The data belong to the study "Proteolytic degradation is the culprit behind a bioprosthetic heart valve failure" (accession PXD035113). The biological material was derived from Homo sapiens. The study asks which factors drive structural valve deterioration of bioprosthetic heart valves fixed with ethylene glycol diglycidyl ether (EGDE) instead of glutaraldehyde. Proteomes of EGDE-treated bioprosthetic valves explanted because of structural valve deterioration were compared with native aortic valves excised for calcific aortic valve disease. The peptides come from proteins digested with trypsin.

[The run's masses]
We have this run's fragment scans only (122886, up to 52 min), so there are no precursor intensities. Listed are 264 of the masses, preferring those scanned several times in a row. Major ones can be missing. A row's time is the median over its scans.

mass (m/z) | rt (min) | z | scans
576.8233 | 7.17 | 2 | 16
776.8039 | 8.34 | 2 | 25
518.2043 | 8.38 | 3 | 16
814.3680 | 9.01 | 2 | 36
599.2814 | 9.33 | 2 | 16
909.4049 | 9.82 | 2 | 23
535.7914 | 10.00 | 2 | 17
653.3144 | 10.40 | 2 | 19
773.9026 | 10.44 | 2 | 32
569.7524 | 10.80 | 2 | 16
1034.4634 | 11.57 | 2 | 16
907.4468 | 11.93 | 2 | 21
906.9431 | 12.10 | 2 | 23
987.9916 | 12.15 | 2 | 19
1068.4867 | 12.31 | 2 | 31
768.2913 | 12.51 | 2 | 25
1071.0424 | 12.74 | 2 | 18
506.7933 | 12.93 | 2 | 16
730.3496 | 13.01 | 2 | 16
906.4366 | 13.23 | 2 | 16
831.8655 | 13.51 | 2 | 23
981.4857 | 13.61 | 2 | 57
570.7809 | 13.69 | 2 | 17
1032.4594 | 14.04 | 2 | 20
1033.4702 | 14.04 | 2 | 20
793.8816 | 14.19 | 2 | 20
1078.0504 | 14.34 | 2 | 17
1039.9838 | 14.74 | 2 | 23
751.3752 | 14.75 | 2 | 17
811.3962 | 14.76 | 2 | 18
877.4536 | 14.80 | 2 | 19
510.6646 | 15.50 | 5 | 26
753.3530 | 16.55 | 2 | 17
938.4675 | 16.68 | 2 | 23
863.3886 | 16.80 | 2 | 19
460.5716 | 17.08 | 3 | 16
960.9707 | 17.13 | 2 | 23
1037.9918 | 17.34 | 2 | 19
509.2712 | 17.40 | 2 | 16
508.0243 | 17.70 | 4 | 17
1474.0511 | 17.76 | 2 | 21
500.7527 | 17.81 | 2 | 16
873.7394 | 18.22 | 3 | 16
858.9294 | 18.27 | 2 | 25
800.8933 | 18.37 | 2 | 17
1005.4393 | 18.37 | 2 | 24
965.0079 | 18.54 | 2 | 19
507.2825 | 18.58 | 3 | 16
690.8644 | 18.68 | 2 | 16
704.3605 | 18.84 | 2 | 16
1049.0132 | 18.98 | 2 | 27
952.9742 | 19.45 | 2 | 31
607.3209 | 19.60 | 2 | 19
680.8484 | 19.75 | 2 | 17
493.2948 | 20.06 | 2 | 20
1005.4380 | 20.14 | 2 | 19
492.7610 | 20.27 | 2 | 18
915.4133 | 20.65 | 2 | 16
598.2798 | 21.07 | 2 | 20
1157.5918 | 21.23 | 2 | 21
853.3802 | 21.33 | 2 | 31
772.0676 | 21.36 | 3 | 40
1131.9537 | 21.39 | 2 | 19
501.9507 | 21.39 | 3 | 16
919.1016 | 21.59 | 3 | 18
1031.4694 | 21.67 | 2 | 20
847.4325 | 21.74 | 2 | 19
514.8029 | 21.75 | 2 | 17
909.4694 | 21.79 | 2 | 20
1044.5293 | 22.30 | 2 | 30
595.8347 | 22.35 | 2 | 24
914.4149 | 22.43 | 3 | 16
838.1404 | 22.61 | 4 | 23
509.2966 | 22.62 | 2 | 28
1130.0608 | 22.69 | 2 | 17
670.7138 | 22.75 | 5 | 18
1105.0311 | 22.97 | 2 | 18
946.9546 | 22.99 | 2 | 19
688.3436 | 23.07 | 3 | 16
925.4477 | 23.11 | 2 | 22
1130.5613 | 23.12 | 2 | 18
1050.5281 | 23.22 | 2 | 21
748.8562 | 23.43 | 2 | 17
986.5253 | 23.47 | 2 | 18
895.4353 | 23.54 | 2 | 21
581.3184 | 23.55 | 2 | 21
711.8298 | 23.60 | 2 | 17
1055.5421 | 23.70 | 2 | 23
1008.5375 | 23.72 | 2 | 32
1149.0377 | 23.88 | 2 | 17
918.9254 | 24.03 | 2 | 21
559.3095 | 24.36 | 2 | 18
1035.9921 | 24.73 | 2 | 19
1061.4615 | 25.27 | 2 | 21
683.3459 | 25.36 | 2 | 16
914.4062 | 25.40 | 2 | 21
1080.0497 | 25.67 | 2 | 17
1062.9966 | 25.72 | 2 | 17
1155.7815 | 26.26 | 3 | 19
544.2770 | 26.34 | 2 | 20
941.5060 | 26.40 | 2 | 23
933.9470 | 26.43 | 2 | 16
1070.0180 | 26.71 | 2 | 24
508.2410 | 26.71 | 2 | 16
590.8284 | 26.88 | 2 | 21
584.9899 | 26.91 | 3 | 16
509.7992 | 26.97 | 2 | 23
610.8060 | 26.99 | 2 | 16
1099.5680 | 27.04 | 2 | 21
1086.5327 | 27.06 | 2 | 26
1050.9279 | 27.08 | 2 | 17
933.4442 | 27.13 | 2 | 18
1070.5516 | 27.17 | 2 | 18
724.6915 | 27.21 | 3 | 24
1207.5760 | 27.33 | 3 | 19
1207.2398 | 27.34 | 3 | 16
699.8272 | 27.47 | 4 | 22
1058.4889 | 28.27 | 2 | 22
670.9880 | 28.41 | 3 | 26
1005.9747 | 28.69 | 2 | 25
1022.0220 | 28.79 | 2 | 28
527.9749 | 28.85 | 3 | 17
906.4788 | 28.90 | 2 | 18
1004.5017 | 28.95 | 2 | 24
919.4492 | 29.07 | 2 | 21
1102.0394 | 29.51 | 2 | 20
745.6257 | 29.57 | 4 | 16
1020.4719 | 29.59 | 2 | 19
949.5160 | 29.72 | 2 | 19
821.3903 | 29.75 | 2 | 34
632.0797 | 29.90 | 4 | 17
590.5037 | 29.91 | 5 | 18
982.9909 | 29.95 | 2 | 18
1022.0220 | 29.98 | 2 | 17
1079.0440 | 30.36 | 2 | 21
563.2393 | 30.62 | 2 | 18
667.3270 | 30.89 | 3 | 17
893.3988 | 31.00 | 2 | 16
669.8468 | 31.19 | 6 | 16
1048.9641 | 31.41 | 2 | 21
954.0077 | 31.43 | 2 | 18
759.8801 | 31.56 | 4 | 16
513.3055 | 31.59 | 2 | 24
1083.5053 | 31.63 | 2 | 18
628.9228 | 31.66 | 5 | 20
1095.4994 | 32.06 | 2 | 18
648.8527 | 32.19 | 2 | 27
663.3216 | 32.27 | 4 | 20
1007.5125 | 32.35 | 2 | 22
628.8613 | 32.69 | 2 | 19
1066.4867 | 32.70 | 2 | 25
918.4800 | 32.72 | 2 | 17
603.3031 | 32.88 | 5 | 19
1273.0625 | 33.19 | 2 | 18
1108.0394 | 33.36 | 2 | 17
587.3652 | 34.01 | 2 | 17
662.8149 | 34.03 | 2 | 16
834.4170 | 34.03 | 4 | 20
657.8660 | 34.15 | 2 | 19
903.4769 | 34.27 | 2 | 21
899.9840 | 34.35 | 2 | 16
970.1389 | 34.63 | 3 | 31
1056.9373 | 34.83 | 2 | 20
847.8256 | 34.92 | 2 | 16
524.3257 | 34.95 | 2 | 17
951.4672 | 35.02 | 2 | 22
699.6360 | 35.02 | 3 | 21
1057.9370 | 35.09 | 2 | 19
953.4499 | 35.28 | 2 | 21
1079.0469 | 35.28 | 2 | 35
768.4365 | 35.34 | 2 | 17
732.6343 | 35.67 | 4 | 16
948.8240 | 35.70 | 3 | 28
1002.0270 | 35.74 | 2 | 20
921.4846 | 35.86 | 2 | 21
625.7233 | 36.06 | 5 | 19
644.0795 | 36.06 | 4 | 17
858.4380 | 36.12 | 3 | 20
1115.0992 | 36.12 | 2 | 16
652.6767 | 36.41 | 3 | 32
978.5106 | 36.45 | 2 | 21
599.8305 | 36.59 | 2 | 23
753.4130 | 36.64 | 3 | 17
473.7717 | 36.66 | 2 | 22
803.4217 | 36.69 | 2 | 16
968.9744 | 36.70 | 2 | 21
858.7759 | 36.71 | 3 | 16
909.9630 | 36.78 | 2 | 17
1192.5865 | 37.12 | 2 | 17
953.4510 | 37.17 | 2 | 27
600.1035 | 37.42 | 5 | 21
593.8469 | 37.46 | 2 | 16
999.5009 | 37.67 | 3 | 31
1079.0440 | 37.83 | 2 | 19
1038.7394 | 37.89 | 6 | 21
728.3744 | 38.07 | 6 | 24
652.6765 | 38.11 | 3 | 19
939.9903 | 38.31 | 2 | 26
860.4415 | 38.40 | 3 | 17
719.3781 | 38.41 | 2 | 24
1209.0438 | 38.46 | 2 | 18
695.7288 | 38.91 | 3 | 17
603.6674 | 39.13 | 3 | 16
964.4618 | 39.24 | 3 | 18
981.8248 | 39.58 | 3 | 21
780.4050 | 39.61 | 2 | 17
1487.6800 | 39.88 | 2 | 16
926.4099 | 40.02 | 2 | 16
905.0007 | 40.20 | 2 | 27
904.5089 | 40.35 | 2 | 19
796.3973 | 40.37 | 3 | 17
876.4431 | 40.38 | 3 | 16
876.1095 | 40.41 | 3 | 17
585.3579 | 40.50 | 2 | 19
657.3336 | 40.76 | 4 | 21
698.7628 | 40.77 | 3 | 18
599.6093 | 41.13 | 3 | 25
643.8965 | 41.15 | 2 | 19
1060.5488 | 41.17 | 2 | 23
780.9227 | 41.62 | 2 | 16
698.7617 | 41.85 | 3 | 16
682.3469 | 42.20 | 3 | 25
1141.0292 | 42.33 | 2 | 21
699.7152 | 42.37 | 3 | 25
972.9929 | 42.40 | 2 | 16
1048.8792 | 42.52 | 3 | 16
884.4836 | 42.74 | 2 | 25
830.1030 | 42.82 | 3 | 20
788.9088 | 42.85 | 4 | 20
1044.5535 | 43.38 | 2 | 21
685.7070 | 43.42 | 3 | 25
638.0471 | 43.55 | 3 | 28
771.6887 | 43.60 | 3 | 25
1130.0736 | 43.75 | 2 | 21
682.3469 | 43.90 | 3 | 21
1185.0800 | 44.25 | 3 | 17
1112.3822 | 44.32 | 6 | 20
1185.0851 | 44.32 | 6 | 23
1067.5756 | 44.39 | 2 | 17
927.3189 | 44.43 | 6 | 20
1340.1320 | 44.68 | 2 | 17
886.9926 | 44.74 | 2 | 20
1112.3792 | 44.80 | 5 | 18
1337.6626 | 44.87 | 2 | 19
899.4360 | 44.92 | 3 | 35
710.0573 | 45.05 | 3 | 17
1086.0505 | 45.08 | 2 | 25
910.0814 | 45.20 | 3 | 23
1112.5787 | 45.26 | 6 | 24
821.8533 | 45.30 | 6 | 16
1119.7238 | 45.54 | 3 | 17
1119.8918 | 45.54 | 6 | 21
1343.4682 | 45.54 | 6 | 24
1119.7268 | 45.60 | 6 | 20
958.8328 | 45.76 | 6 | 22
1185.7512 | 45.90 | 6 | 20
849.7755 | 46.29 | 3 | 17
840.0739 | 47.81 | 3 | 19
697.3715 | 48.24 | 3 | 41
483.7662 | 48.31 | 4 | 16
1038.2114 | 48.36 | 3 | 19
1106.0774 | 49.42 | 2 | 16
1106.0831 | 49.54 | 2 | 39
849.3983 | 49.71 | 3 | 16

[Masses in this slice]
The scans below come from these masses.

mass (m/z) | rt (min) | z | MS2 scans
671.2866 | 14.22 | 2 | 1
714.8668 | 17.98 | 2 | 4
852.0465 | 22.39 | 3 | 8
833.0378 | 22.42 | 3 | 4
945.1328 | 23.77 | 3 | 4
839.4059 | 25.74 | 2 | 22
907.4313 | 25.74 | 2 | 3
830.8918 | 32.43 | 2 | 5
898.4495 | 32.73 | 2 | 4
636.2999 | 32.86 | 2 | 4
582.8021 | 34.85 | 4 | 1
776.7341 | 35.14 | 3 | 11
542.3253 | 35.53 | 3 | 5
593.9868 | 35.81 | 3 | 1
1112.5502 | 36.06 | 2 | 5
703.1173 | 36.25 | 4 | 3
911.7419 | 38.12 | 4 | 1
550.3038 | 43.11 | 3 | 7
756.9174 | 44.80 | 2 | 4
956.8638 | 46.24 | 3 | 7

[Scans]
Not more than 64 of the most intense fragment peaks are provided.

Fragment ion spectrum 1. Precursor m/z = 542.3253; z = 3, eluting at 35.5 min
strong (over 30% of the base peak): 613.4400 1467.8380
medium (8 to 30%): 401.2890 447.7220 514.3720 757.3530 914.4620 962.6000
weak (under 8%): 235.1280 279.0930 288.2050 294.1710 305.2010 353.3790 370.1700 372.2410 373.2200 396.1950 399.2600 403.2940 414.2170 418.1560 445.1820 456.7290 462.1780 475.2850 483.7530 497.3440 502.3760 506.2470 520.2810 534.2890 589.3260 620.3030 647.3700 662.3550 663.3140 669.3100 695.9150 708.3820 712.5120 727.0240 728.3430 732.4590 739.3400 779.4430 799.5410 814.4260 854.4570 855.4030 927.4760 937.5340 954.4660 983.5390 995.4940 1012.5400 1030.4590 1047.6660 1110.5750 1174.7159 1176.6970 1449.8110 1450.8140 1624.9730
Possible sequences: {"DLNRRLQDVLLLR as its M+1 isotope": "very low", "DLN(+0.98)RRLQDVLLLR": "very low", "DLNRRLQ(+0.98)DVLLLR": "very low"}
The extra dalton could be deamidation or an isotope peak.
Annotated peaks (first sequence):
ion	m/z
y2	288.2050
y3	401.2890
y4	514.3720
y5	613.4400
y4-17	497.3440

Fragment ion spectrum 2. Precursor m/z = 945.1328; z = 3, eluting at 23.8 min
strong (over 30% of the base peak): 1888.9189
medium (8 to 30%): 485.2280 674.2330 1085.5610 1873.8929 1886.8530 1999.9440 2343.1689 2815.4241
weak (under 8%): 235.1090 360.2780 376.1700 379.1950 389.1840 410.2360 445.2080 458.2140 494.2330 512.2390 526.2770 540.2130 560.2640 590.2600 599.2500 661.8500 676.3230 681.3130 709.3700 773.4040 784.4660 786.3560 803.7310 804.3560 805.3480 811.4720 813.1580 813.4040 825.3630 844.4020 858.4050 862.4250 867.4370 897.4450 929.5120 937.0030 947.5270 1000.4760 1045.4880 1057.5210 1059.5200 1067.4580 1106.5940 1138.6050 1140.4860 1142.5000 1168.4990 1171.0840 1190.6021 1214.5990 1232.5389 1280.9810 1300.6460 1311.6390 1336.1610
Possible sequences: {"YAATSQVLLPSKDVMQGTDEH(+57.02)VVC(+57.02)K": "very low", "YAATSQVLLPSKDVM(+57.02)QGTDEHVVC(+57.02)K": "very low", "YAATSQVLLPSK(+57.02)DVMQGTDEHVVC(+57.02)K": "very low"}
Same sequence; the site is what is uncertain.
Annotated peaks (first sequence):
ion	m/z
y16	1886.8530
y17	1999.9440
y17^2	1000.4760
b2	235.1090
b5	494.2330
b9	947.5270
b22^2	1214.5990
b4-18	389.1840
b9-18	929.5120
b20-17^2	1059.5200

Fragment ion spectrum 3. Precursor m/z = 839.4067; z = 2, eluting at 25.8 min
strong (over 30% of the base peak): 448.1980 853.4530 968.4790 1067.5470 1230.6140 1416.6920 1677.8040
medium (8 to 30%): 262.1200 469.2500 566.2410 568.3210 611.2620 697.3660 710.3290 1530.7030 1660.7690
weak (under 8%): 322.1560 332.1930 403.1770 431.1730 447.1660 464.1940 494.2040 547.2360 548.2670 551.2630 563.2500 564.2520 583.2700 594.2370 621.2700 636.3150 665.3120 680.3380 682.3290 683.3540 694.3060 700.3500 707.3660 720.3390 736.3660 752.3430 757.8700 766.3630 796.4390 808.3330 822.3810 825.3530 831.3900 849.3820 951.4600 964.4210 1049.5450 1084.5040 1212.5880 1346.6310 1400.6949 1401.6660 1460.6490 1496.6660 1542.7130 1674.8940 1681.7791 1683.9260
Possible sequences: {"FNWYVDGVEVHNAK": "high"}
Annotated peaks:
ion	m/z
y3	332.1930
y4	469.2500
y5	568.3210
y6	697.3660
y7	796.4390
y8	853.4530
y9	968.4790
y10	1067.5470
y11	1230.6140
y12	1416.6920
b2	262.1200
b3	448.1980
b4	611.2620
b5	710.3290
b6	825.3530
b11	1346.6310
b12	1460.6490
y6-17	680.3380
y9-17	951.4600
y10-18	1049.5450
y11-18	1212.5880
b3-17	431.1730
b4-17	594.2370
b6-17	808.3330
b8-17	964.4210
a4	583.2700
prec	1677.8040
int. NWY	464.1940

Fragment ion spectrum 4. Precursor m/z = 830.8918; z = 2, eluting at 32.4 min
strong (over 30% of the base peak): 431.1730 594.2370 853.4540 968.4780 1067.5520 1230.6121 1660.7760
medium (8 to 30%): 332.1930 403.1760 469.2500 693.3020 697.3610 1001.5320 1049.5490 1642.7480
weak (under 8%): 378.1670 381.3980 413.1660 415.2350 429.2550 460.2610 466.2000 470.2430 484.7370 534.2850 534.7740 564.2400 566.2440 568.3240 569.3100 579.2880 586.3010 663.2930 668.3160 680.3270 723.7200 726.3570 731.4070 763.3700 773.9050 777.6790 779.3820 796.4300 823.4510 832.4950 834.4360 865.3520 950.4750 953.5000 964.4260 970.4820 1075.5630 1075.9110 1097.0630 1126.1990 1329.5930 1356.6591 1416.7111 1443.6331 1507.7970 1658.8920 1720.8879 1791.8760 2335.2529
Compared with scan 3, the neutral mass is about 17.03 Da lighter. Shared peaks include scan 3's y5, y6, y7, y8, y9, y10, y11 and y12. Shifted by that mass: scan 3's b3 to 431.1730, b4 to 594.2370, b5 to 693.3020, b11 to 1329.5930, b12 to 1443.6331.
Possible sequences: {"FN(-17.03)WYVDGVEVHNAK": "medium"}
Annotated peaks:
ion	m/z
y3	332.1930
y4	469.2500
y5	568.3240
y6	697.3610
y7	796.4300
y8	853.4540
y9	968.4780
y9^2	484.7370
y10	1067.5520
y10^2	534.2850
y11	1230.6121
y12	1416.7111
b3	431.1730
b4	594.2370
b5	693.3020
b7	865.3520
b8	964.4260
b11	1329.5930
b12	1443.6331
y6-17	680.3270
y9-18	950.4750
y10-18	1049.5490
b3-18	413.1660
a3	403.1760
a4	566.2440
prec	1660.7760
int. YVD	378.1670

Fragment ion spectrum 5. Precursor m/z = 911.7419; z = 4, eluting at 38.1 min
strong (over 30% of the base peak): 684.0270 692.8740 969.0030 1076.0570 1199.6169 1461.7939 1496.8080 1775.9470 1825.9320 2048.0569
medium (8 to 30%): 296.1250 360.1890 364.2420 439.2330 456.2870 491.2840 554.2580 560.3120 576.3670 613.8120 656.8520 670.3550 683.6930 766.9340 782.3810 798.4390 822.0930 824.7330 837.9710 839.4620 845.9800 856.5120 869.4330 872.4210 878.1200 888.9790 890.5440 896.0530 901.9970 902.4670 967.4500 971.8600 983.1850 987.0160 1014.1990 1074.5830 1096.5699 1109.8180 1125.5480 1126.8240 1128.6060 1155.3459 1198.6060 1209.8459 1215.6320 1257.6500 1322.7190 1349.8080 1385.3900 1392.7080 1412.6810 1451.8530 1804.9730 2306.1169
Possible sequences: {"LTYLLESHGGQLALVLC(+57.02)TVDSRPPAQLALSHAGR": "low"}
Annotated peaks:
ion	m/z
y16^2	837.9710
y17	1775.9470
y19^3	683.6930
y20^2	1074.5830
y29^3	1014.1990
b4	491.2840
b11	1199.6169
b12^2	656.8520
b14	1496.8080
b15^2	798.4390
b3-18	360.1890
b16-18^2	845.9800

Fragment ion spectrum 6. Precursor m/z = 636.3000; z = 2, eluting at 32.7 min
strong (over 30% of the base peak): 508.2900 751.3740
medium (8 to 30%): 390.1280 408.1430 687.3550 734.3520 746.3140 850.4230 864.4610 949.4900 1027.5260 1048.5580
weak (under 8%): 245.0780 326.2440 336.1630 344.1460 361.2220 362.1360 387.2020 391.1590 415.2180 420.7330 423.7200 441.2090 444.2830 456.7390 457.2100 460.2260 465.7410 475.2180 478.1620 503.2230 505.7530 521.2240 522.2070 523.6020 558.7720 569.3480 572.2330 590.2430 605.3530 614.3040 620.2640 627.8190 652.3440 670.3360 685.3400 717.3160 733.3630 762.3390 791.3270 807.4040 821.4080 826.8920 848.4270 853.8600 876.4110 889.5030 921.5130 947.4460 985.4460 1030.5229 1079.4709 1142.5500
Possible sequences: {"EDYINEFSVR": "high"}
Annotated peaks:
ion	m/z
y3	361.2220
y4	508.2900
y6	751.3740
y7	864.4610
y8	1027.5260
y9	1142.5500
b2	245.0780
b3	408.1430
b4	521.2240
y6-18	733.3630
y6-17	734.3520
y8-17^2	505.7530
b3-18	390.1280
b4-18	503.2230
b9-18	1079.4709

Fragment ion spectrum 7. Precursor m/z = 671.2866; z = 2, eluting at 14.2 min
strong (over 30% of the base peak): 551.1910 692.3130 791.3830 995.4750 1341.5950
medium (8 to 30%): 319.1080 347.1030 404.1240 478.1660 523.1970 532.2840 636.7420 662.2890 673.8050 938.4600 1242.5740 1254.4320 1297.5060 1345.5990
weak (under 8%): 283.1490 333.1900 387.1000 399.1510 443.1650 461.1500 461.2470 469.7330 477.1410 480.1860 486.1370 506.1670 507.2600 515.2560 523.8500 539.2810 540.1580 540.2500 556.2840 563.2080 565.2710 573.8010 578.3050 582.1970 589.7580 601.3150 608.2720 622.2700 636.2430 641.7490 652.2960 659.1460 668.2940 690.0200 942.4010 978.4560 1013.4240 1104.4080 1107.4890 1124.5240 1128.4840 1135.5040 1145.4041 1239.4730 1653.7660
Possible sequences: {"(+57.02)-C(+57.02)EGFVC(+57.02)AQTGR": "fairly high"}
Annotated peaks:
ion	m/z
y3	333.1900
y4	461.2470
y5	532.2840
y6	692.3130
y7	791.3830
y8	938.4600
y8^2	469.7330
y9	995.4750
y10	1124.5240
b2	347.1030
b3	404.1240
b4	551.1910
y5-17	515.2560
y9-17	978.4560
y10-17	1107.4890
a2	319.1080
a4	523.1970
prec-18^2	662.2890

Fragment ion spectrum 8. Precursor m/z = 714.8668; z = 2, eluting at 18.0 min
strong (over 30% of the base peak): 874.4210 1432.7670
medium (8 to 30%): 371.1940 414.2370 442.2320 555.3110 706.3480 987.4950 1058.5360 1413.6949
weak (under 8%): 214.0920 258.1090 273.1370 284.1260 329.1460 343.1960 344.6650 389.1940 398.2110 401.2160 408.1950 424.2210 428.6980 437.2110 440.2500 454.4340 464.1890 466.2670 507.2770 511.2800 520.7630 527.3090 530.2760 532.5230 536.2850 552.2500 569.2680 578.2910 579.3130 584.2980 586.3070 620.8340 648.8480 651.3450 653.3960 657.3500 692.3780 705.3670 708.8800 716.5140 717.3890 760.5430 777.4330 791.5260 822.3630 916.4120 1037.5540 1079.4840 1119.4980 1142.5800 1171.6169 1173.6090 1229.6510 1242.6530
Possible sequences: {"DAALALPAHSYSGR": "high"}
Annotated peaks:
ion	m/z
y5	569.2680
y8	874.4210
y9	987.4950
y10	1058.5360
y11	1171.6169
y11^2	586.3070
y12	1242.6530
y13^2	657.3500
b3	258.1090
b4	371.1940
b5	442.2320
b6	555.3110
y5-17	552.2500
y10-18^2	520.7630
y13-17^2	648.8480
b5-18	424.2210
a4	343.1960
a5	414.2370
prec-17^2	706.3480

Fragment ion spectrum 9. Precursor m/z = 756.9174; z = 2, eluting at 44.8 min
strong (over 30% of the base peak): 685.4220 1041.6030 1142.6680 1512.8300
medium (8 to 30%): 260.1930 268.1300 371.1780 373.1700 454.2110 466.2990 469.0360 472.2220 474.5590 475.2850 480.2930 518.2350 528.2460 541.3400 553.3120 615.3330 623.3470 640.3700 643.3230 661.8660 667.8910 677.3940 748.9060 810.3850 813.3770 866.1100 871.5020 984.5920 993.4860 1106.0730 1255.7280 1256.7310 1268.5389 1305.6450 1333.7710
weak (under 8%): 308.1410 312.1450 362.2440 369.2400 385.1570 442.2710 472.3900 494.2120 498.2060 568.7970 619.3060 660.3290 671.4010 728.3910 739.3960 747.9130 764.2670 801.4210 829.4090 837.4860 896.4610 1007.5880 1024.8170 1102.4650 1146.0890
Possible sequences: {"C(+57.02)PLTGLWPINTLK": "high"}
Annotated peaks:
ion	m/z
y2	260.1930
y4	475.2850
y6	685.4220
y7	871.5020
y8	984.5920
y9	1041.6030
y10	1142.6680
y11	1255.7280
b3	371.1780
b4	472.2220
y12-18^2	667.8910
b4-18	454.2110
b7-18	810.3850
prec-18^2	747.9130
prec	1512.8300
y11+i	1256.7310

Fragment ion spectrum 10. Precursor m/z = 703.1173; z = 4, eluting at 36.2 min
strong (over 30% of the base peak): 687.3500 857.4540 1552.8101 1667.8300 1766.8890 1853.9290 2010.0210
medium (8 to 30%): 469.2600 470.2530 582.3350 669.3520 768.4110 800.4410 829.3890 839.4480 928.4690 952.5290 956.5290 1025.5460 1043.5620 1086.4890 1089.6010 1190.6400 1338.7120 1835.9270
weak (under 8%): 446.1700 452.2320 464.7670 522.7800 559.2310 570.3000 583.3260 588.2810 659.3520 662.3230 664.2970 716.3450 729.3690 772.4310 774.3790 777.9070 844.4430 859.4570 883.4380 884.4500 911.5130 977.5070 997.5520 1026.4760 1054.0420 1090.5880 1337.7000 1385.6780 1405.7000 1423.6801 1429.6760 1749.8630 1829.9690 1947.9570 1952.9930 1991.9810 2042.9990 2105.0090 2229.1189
Possible sequences: {"KLGC(+57.02)EVLGVSVDSQFTHLAWINT(-18.01)PR": "fairly high"}
Annotated peaks:
ion	m/z
y4	469.2600
y5	582.3350
y6	768.4110
y7	839.4480
y8	952.5290
y9	1089.6010
y10	1190.6400
y11	1337.7000
y11^2	669.3520
y13	1552.8101
y14	1667.8300
y15	1766.8890
y16	1853.9290
y17	1952.9930
y18	2010.0210
b5	588.2810
b6	687.3500
b7	800.4410
b8	857.4540
b9	956.5290
b10	1043.5620
y4-17	452.2320
y15-17	1749.8630
y16-18	1835.9270
y18-18	1991.9810
b9-17^2	470.2530
b10-18	1025.5460
b18-17^2	977.5070
a6	659.3520
int. GC(+57.02)EV	446.1700

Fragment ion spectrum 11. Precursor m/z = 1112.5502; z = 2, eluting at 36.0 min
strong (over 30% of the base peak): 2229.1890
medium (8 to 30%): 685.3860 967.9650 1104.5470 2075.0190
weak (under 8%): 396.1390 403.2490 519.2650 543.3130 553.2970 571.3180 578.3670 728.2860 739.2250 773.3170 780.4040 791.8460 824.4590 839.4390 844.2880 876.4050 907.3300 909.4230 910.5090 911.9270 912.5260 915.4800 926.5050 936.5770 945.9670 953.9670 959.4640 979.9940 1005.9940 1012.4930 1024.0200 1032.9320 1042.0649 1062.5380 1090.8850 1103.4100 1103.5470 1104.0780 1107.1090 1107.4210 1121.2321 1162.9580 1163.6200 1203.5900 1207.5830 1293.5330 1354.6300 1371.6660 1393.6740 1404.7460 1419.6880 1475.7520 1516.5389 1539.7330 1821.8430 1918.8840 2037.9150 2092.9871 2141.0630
Possible sequences: {"VADALTNAVAHVDDM(+15.99)PNALSAL": "medium", "VADALTNAVAH(+15.99)VDDMPNALSAL": "very low"}
Same sequence; the site is what is uncertain.
Annotated peaks (first sequence):
ion	m/z
y4	403.2490
y7	685.3860
b6	571.3180
b10	926.5050
b15	1539.7330
b18	1821.8430
b19^2	967.9650
b21	2092.9871
y15-64	1475.7520
b6-18	553.2970
b19-17^2	959.4640
b21-18	2075.0190
a6	543.3130
prec-18^2	1103.5470

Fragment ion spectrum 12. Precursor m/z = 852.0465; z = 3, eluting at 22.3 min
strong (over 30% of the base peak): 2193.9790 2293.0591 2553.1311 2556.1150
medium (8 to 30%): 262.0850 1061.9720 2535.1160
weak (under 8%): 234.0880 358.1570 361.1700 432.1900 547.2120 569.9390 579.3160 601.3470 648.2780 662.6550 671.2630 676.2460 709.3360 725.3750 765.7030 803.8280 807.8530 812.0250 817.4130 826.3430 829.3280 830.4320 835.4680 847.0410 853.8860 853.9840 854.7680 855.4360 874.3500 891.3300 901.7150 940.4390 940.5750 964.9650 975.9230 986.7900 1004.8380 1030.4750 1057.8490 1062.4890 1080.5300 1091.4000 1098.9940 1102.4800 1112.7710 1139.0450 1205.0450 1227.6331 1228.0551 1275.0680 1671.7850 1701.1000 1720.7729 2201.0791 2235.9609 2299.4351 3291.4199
Possible sequences: {"TC(+57.02)VADESAENC(+57.02)DK(+57.02)SLHTLFGDK": "very low", "TC(+57.02)VADESAE(+57.02)NC(+57.02)DKSLHTLFGDK": "very low", "TC(+57.02)VADESAENC(+57.02)D(+57.02)KSLHTLFGDK": "very low"}
Same sequence; the site is what is uncertain.
Annotated peaks (first sequence):
ion	m/z
y5	579.3160
y7	817.4130
y14	1720.7729
y18^2	1061.9720
y19	2193.9790
y20	2293.0591
b2	262.0850
b4	432.1900
b5	547.2120
b19	2235.9609
a2	234.0880

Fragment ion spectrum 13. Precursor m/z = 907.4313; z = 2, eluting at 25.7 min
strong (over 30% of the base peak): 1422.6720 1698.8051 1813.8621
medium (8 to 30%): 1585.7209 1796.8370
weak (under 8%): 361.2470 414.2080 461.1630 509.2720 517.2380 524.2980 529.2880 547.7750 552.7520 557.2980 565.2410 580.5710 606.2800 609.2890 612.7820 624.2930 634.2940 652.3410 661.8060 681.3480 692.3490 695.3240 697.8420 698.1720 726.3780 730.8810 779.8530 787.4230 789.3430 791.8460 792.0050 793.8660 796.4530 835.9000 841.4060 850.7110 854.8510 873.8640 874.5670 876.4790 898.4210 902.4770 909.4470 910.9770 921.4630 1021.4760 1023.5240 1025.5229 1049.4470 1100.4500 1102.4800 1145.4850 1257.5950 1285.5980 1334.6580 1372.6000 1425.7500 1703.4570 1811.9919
Possible sequences: {"FFTREPQDTYHYLP": "high"}
Annotated peaks:
ion	m/z
y4	529.2880
y5	692.3490
b5	681.3480
b8	1021.4760
b10	1285.5980
b11	1422.6720
b12	1585.7209
b13	1698.8051
b10-18^2	634.2940
b13-17^2	841.4060
a10	1257.5950
prec-18^2	898.4210
prec	1813.8621

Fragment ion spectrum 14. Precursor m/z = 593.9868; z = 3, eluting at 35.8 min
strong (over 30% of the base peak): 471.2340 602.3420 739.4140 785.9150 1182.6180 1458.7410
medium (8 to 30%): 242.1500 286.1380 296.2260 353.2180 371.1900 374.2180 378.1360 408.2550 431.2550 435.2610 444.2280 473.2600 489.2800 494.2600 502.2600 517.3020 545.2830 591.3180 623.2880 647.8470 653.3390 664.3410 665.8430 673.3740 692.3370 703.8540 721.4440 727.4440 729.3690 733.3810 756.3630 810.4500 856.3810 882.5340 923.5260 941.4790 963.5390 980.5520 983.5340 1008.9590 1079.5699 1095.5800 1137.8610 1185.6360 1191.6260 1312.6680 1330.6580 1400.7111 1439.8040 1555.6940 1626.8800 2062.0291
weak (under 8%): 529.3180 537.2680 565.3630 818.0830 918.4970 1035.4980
Possible sequences: no confident match

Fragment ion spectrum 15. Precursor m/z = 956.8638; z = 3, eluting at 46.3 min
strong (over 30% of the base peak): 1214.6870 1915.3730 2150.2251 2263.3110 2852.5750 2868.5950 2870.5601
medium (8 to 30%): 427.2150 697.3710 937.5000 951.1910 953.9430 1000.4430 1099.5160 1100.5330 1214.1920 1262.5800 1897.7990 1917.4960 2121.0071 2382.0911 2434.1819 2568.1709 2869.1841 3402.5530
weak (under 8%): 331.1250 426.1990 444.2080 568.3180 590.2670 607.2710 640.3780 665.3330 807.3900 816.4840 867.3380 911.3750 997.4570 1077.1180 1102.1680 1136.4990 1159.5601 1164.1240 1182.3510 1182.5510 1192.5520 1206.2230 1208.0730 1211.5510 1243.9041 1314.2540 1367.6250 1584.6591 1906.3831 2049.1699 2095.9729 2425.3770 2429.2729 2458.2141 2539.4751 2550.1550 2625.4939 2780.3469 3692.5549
Possible sequences: {"ENSLYLTAFTVIGIRKAFDIC(+57.02)PLVK": "low"}
Annotated peaks:
ion	m/z
y21	2425.3770
y23	2625.4939
b3	331.1250
b4	444.2080
b5	607.2710
b4-18	426.1990
prec-17^3	951.1910

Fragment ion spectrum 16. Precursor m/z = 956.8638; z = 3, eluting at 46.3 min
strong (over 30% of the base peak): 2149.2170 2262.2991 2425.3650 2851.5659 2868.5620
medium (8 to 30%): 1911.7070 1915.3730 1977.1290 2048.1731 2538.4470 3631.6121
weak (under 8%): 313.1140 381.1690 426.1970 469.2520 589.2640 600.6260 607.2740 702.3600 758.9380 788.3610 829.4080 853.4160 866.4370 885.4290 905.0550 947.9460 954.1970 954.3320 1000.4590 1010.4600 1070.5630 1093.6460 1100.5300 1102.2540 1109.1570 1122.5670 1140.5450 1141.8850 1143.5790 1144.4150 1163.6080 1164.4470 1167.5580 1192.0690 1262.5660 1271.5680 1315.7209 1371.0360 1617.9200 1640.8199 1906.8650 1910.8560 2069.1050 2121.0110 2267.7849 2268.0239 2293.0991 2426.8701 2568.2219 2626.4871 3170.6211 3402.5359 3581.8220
Possible sequences: {"ENSLYLTAFTVIGIRKAFDIC(+57.02)PLVK": "fairly high"}
Annotated peaks:
ion	m/z
y13^2	758.9380
y17	1977.1290
y18	2048.1731
y19	2149.2170
y20	2262.2991
y21	2425.3650
y22	2538.4470
b5	607.2740
b10	1140.5450
b19^2	1070.5630
b3-18	313.1140
b4-18	426.1970
b5-18	589.2640
prec	2868.5620

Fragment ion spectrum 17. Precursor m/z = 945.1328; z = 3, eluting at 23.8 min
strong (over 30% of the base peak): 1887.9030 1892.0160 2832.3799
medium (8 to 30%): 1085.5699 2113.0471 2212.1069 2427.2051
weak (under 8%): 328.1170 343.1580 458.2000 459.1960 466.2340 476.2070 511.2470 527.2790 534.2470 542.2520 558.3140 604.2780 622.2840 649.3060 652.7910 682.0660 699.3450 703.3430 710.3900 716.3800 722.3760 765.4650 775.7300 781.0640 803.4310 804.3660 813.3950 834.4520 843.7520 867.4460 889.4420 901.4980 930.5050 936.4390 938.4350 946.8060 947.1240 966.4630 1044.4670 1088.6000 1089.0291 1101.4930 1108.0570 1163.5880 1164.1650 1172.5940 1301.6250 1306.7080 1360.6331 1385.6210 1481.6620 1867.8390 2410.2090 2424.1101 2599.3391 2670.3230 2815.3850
Possible sequences: unidentified

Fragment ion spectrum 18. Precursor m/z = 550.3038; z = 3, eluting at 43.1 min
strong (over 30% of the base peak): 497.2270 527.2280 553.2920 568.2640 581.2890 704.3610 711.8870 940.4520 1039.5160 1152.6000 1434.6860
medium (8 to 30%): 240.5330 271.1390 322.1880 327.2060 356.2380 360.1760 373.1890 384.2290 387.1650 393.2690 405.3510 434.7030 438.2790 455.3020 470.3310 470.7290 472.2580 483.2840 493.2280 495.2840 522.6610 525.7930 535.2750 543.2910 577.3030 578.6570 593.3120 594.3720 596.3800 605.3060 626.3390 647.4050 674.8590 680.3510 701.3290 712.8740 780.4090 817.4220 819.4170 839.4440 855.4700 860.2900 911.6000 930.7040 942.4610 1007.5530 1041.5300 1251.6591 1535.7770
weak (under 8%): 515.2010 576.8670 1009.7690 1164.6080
Possible sequences: {"LLGNVLVC(+57.02)VLAHHFG": "high"}
Annotated peaks:
ion	m/z
y4	497.2270
y5	568.2640
y8	940.4520
y8^2	470.7290
y9	1039.5160
y10	1152.6000
y11	1251.6591
y11^2	626.3390
int. GNV	271.1390
int. LAH	322.1880
int. NVL	327.2060
int. LVC(+57.02)	373.1890
int. VLVC(+57.02)	472.2580
int. AHHF	493.2280

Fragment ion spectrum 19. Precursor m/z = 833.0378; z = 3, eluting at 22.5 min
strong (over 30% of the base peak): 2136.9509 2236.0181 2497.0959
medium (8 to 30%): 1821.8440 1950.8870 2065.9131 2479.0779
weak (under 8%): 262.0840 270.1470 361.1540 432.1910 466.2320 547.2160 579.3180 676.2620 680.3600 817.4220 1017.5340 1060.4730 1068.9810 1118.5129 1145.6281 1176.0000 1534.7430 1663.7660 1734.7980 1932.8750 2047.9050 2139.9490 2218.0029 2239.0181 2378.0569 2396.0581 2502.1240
Possible sequences: {"TC(+57.02)VADESAENC(+57.02)DKSLHTLFGDK": "high"}
Annotated peaks:
ion	m/z
y4	466.2320
y5	579.3180
y6	680.3600
y7	817.4220
y9	1017.5340
y10	1145.6281
y13	1534.7430
y14	1663.7660
y15	1734.7980
y16	1821.8440
y17	1950.8870
y18	2065.9131
y19	2136.9509
y19^2	1068.9810
y20	2236.0181
y20^2	1118.5129
y21	2396.0581
b2	262.0840
b3	361.1540
b4	432.1910
b5	547.2160
b6	676.2620
b21^2	1176.0000
y17-18	1932.8750
y18-18	2047.9050
y19-17^2	1060.4730
y20-18	2218.0029
y21-18	2378.0569
prec	2497.0959

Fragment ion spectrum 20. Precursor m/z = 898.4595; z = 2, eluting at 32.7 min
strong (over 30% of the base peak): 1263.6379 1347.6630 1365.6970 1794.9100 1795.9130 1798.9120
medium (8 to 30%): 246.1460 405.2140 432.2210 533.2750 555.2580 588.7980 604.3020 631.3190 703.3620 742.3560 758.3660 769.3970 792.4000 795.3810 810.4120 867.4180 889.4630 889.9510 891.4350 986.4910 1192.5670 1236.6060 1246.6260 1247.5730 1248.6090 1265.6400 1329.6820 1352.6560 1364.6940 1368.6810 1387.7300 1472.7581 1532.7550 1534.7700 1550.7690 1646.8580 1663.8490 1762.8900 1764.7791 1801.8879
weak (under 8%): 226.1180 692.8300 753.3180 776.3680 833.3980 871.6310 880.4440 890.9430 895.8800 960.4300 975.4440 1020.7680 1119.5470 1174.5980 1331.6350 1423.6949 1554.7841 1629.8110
Possible sequences: {"QLYNKYPDAVATWLN": "high"}
Annotated peaks:
ion	m/z
y2	246.1460
y3	432.2210
y4	533.2750
y5	604.3020
y9	986.4910
y13	1554.7841
b3	405.2140
b6	810.4120
b11	1263.6379
b12	1364.6940
b13	1550.7690
b14	1663.8490
b6-18	792.4000
b10-18	1174.5980
b11-17	1246.6260
b12-17	1347.6630
b13-18	1532.7550
prec-18^2	889.4630
prec-17^2	889.9510
prec	1795.9130

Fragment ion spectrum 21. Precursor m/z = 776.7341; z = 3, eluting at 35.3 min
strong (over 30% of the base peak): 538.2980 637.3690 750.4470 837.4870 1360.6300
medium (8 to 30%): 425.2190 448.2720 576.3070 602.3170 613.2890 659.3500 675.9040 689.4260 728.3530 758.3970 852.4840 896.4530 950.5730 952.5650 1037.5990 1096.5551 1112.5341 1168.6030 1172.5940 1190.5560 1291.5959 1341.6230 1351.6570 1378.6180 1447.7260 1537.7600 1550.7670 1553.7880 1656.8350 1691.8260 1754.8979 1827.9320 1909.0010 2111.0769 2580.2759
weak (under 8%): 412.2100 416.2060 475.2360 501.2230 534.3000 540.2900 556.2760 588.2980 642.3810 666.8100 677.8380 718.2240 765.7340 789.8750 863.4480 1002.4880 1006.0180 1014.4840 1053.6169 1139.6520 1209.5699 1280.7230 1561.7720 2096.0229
Possible sequences: {"EFSHLGKEDFTSLSLVLYSR": "fairly high"}
Annotated peaks:
ion	m/z
y3	425.2190
y4	538.2980
y5	637.3690
y6	750.4470
y7	837.4870
y8	950.5730
y9	1037.5990
b10	1190.5560
b11	1291.5959
b12	1378.6180
b14^2	789.8750
b15	1691.8260
b12-18	1360.6300

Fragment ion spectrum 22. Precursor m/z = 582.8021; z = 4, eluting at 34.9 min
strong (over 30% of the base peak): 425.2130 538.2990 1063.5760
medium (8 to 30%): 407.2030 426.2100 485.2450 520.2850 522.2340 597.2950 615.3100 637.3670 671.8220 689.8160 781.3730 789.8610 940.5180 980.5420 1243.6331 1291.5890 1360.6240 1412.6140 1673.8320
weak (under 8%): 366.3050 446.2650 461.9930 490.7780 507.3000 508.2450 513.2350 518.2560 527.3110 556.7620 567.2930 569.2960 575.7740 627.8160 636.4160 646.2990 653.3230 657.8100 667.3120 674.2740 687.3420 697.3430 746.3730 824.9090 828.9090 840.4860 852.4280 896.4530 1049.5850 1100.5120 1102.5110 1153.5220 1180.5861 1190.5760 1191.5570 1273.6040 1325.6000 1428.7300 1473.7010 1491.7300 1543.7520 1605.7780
Same neutral mass as scan 21, in a different charge state and at about the same time. Recurring here: that scan's b11, b14^2, y3, y4 and y5.
Possible sequences: {"EFSHLGKEDFTSLSLVLYSR": "fairly high"}
Annotated peaks:
ion	m/z
y3	425.2130
y4	538.2990
y5	637.3670
b9^2	522.2340
b11	1291.5890
b11^2	646.2990
b12^2	689.8160
b13	1491.7300
b13^2	746.3730
b14^2	789.8610
y3-18	407.2030
y4-18	520.2850
b9-18^2	513.2350
b11-18	1273.6040
b12-18	1360.6240
b13-18	1473.7010
b14-17^2	781.3730
b15-18	1673.8320

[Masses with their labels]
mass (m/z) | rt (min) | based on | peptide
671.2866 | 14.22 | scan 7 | (+57.02)-C(+57.02)EGFVC(+57.02)AQTGR
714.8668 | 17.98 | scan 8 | DAALALPAHSYSGR
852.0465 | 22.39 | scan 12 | TC(+57.02)VADESAENC(+57.02)DK(+57.02)SLHTLFGDK (only a guess)
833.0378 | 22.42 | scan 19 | TC(+57.02)VADESAENC(+57.02)DKSLHTLFGDK
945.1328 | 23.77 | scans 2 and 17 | YAATSQVLLPSKDVMQGTDEH(+57.02)VVC(+57.02)K (only a guess)
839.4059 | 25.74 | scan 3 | FNWYVDGVEVHNAK
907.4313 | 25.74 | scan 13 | FFTREPQDTYHYLP
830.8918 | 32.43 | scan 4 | FN(-17.03)WYVDGVEVHNAK (uncertain)
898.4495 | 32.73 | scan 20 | QLYNKYPDAVATWLN
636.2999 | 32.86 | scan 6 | EDYINEFSVR
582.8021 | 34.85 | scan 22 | EFSHLGKEDFTSLSLVLYSR
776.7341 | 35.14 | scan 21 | EFSHLGKEDFTSLSLVLYSR
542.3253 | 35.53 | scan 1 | DLNRRLQDVLLLR as its M+1 isotope (only a guess)
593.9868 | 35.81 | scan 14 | not assigned
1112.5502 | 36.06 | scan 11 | VADALTNAVAHVDDM(+15.99)PNALSAL (uncertain)
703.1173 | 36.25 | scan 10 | KLGC(+57.02)EVLGVSVDSQFTHLAWINT(-18.01)PR
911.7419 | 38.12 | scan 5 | LTYLLESHGGQLALVLC(+57.02)TVDSRPPAQLALSHAGR (uncertain)
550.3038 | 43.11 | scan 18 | LLGNVLVC(+57.02)VLAHHFG
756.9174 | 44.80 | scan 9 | C(+57.02)PLTGLWPINTLK
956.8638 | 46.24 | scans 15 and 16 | ENSLYLTAFTVIGIRKAFDIC(+57.02)PLVK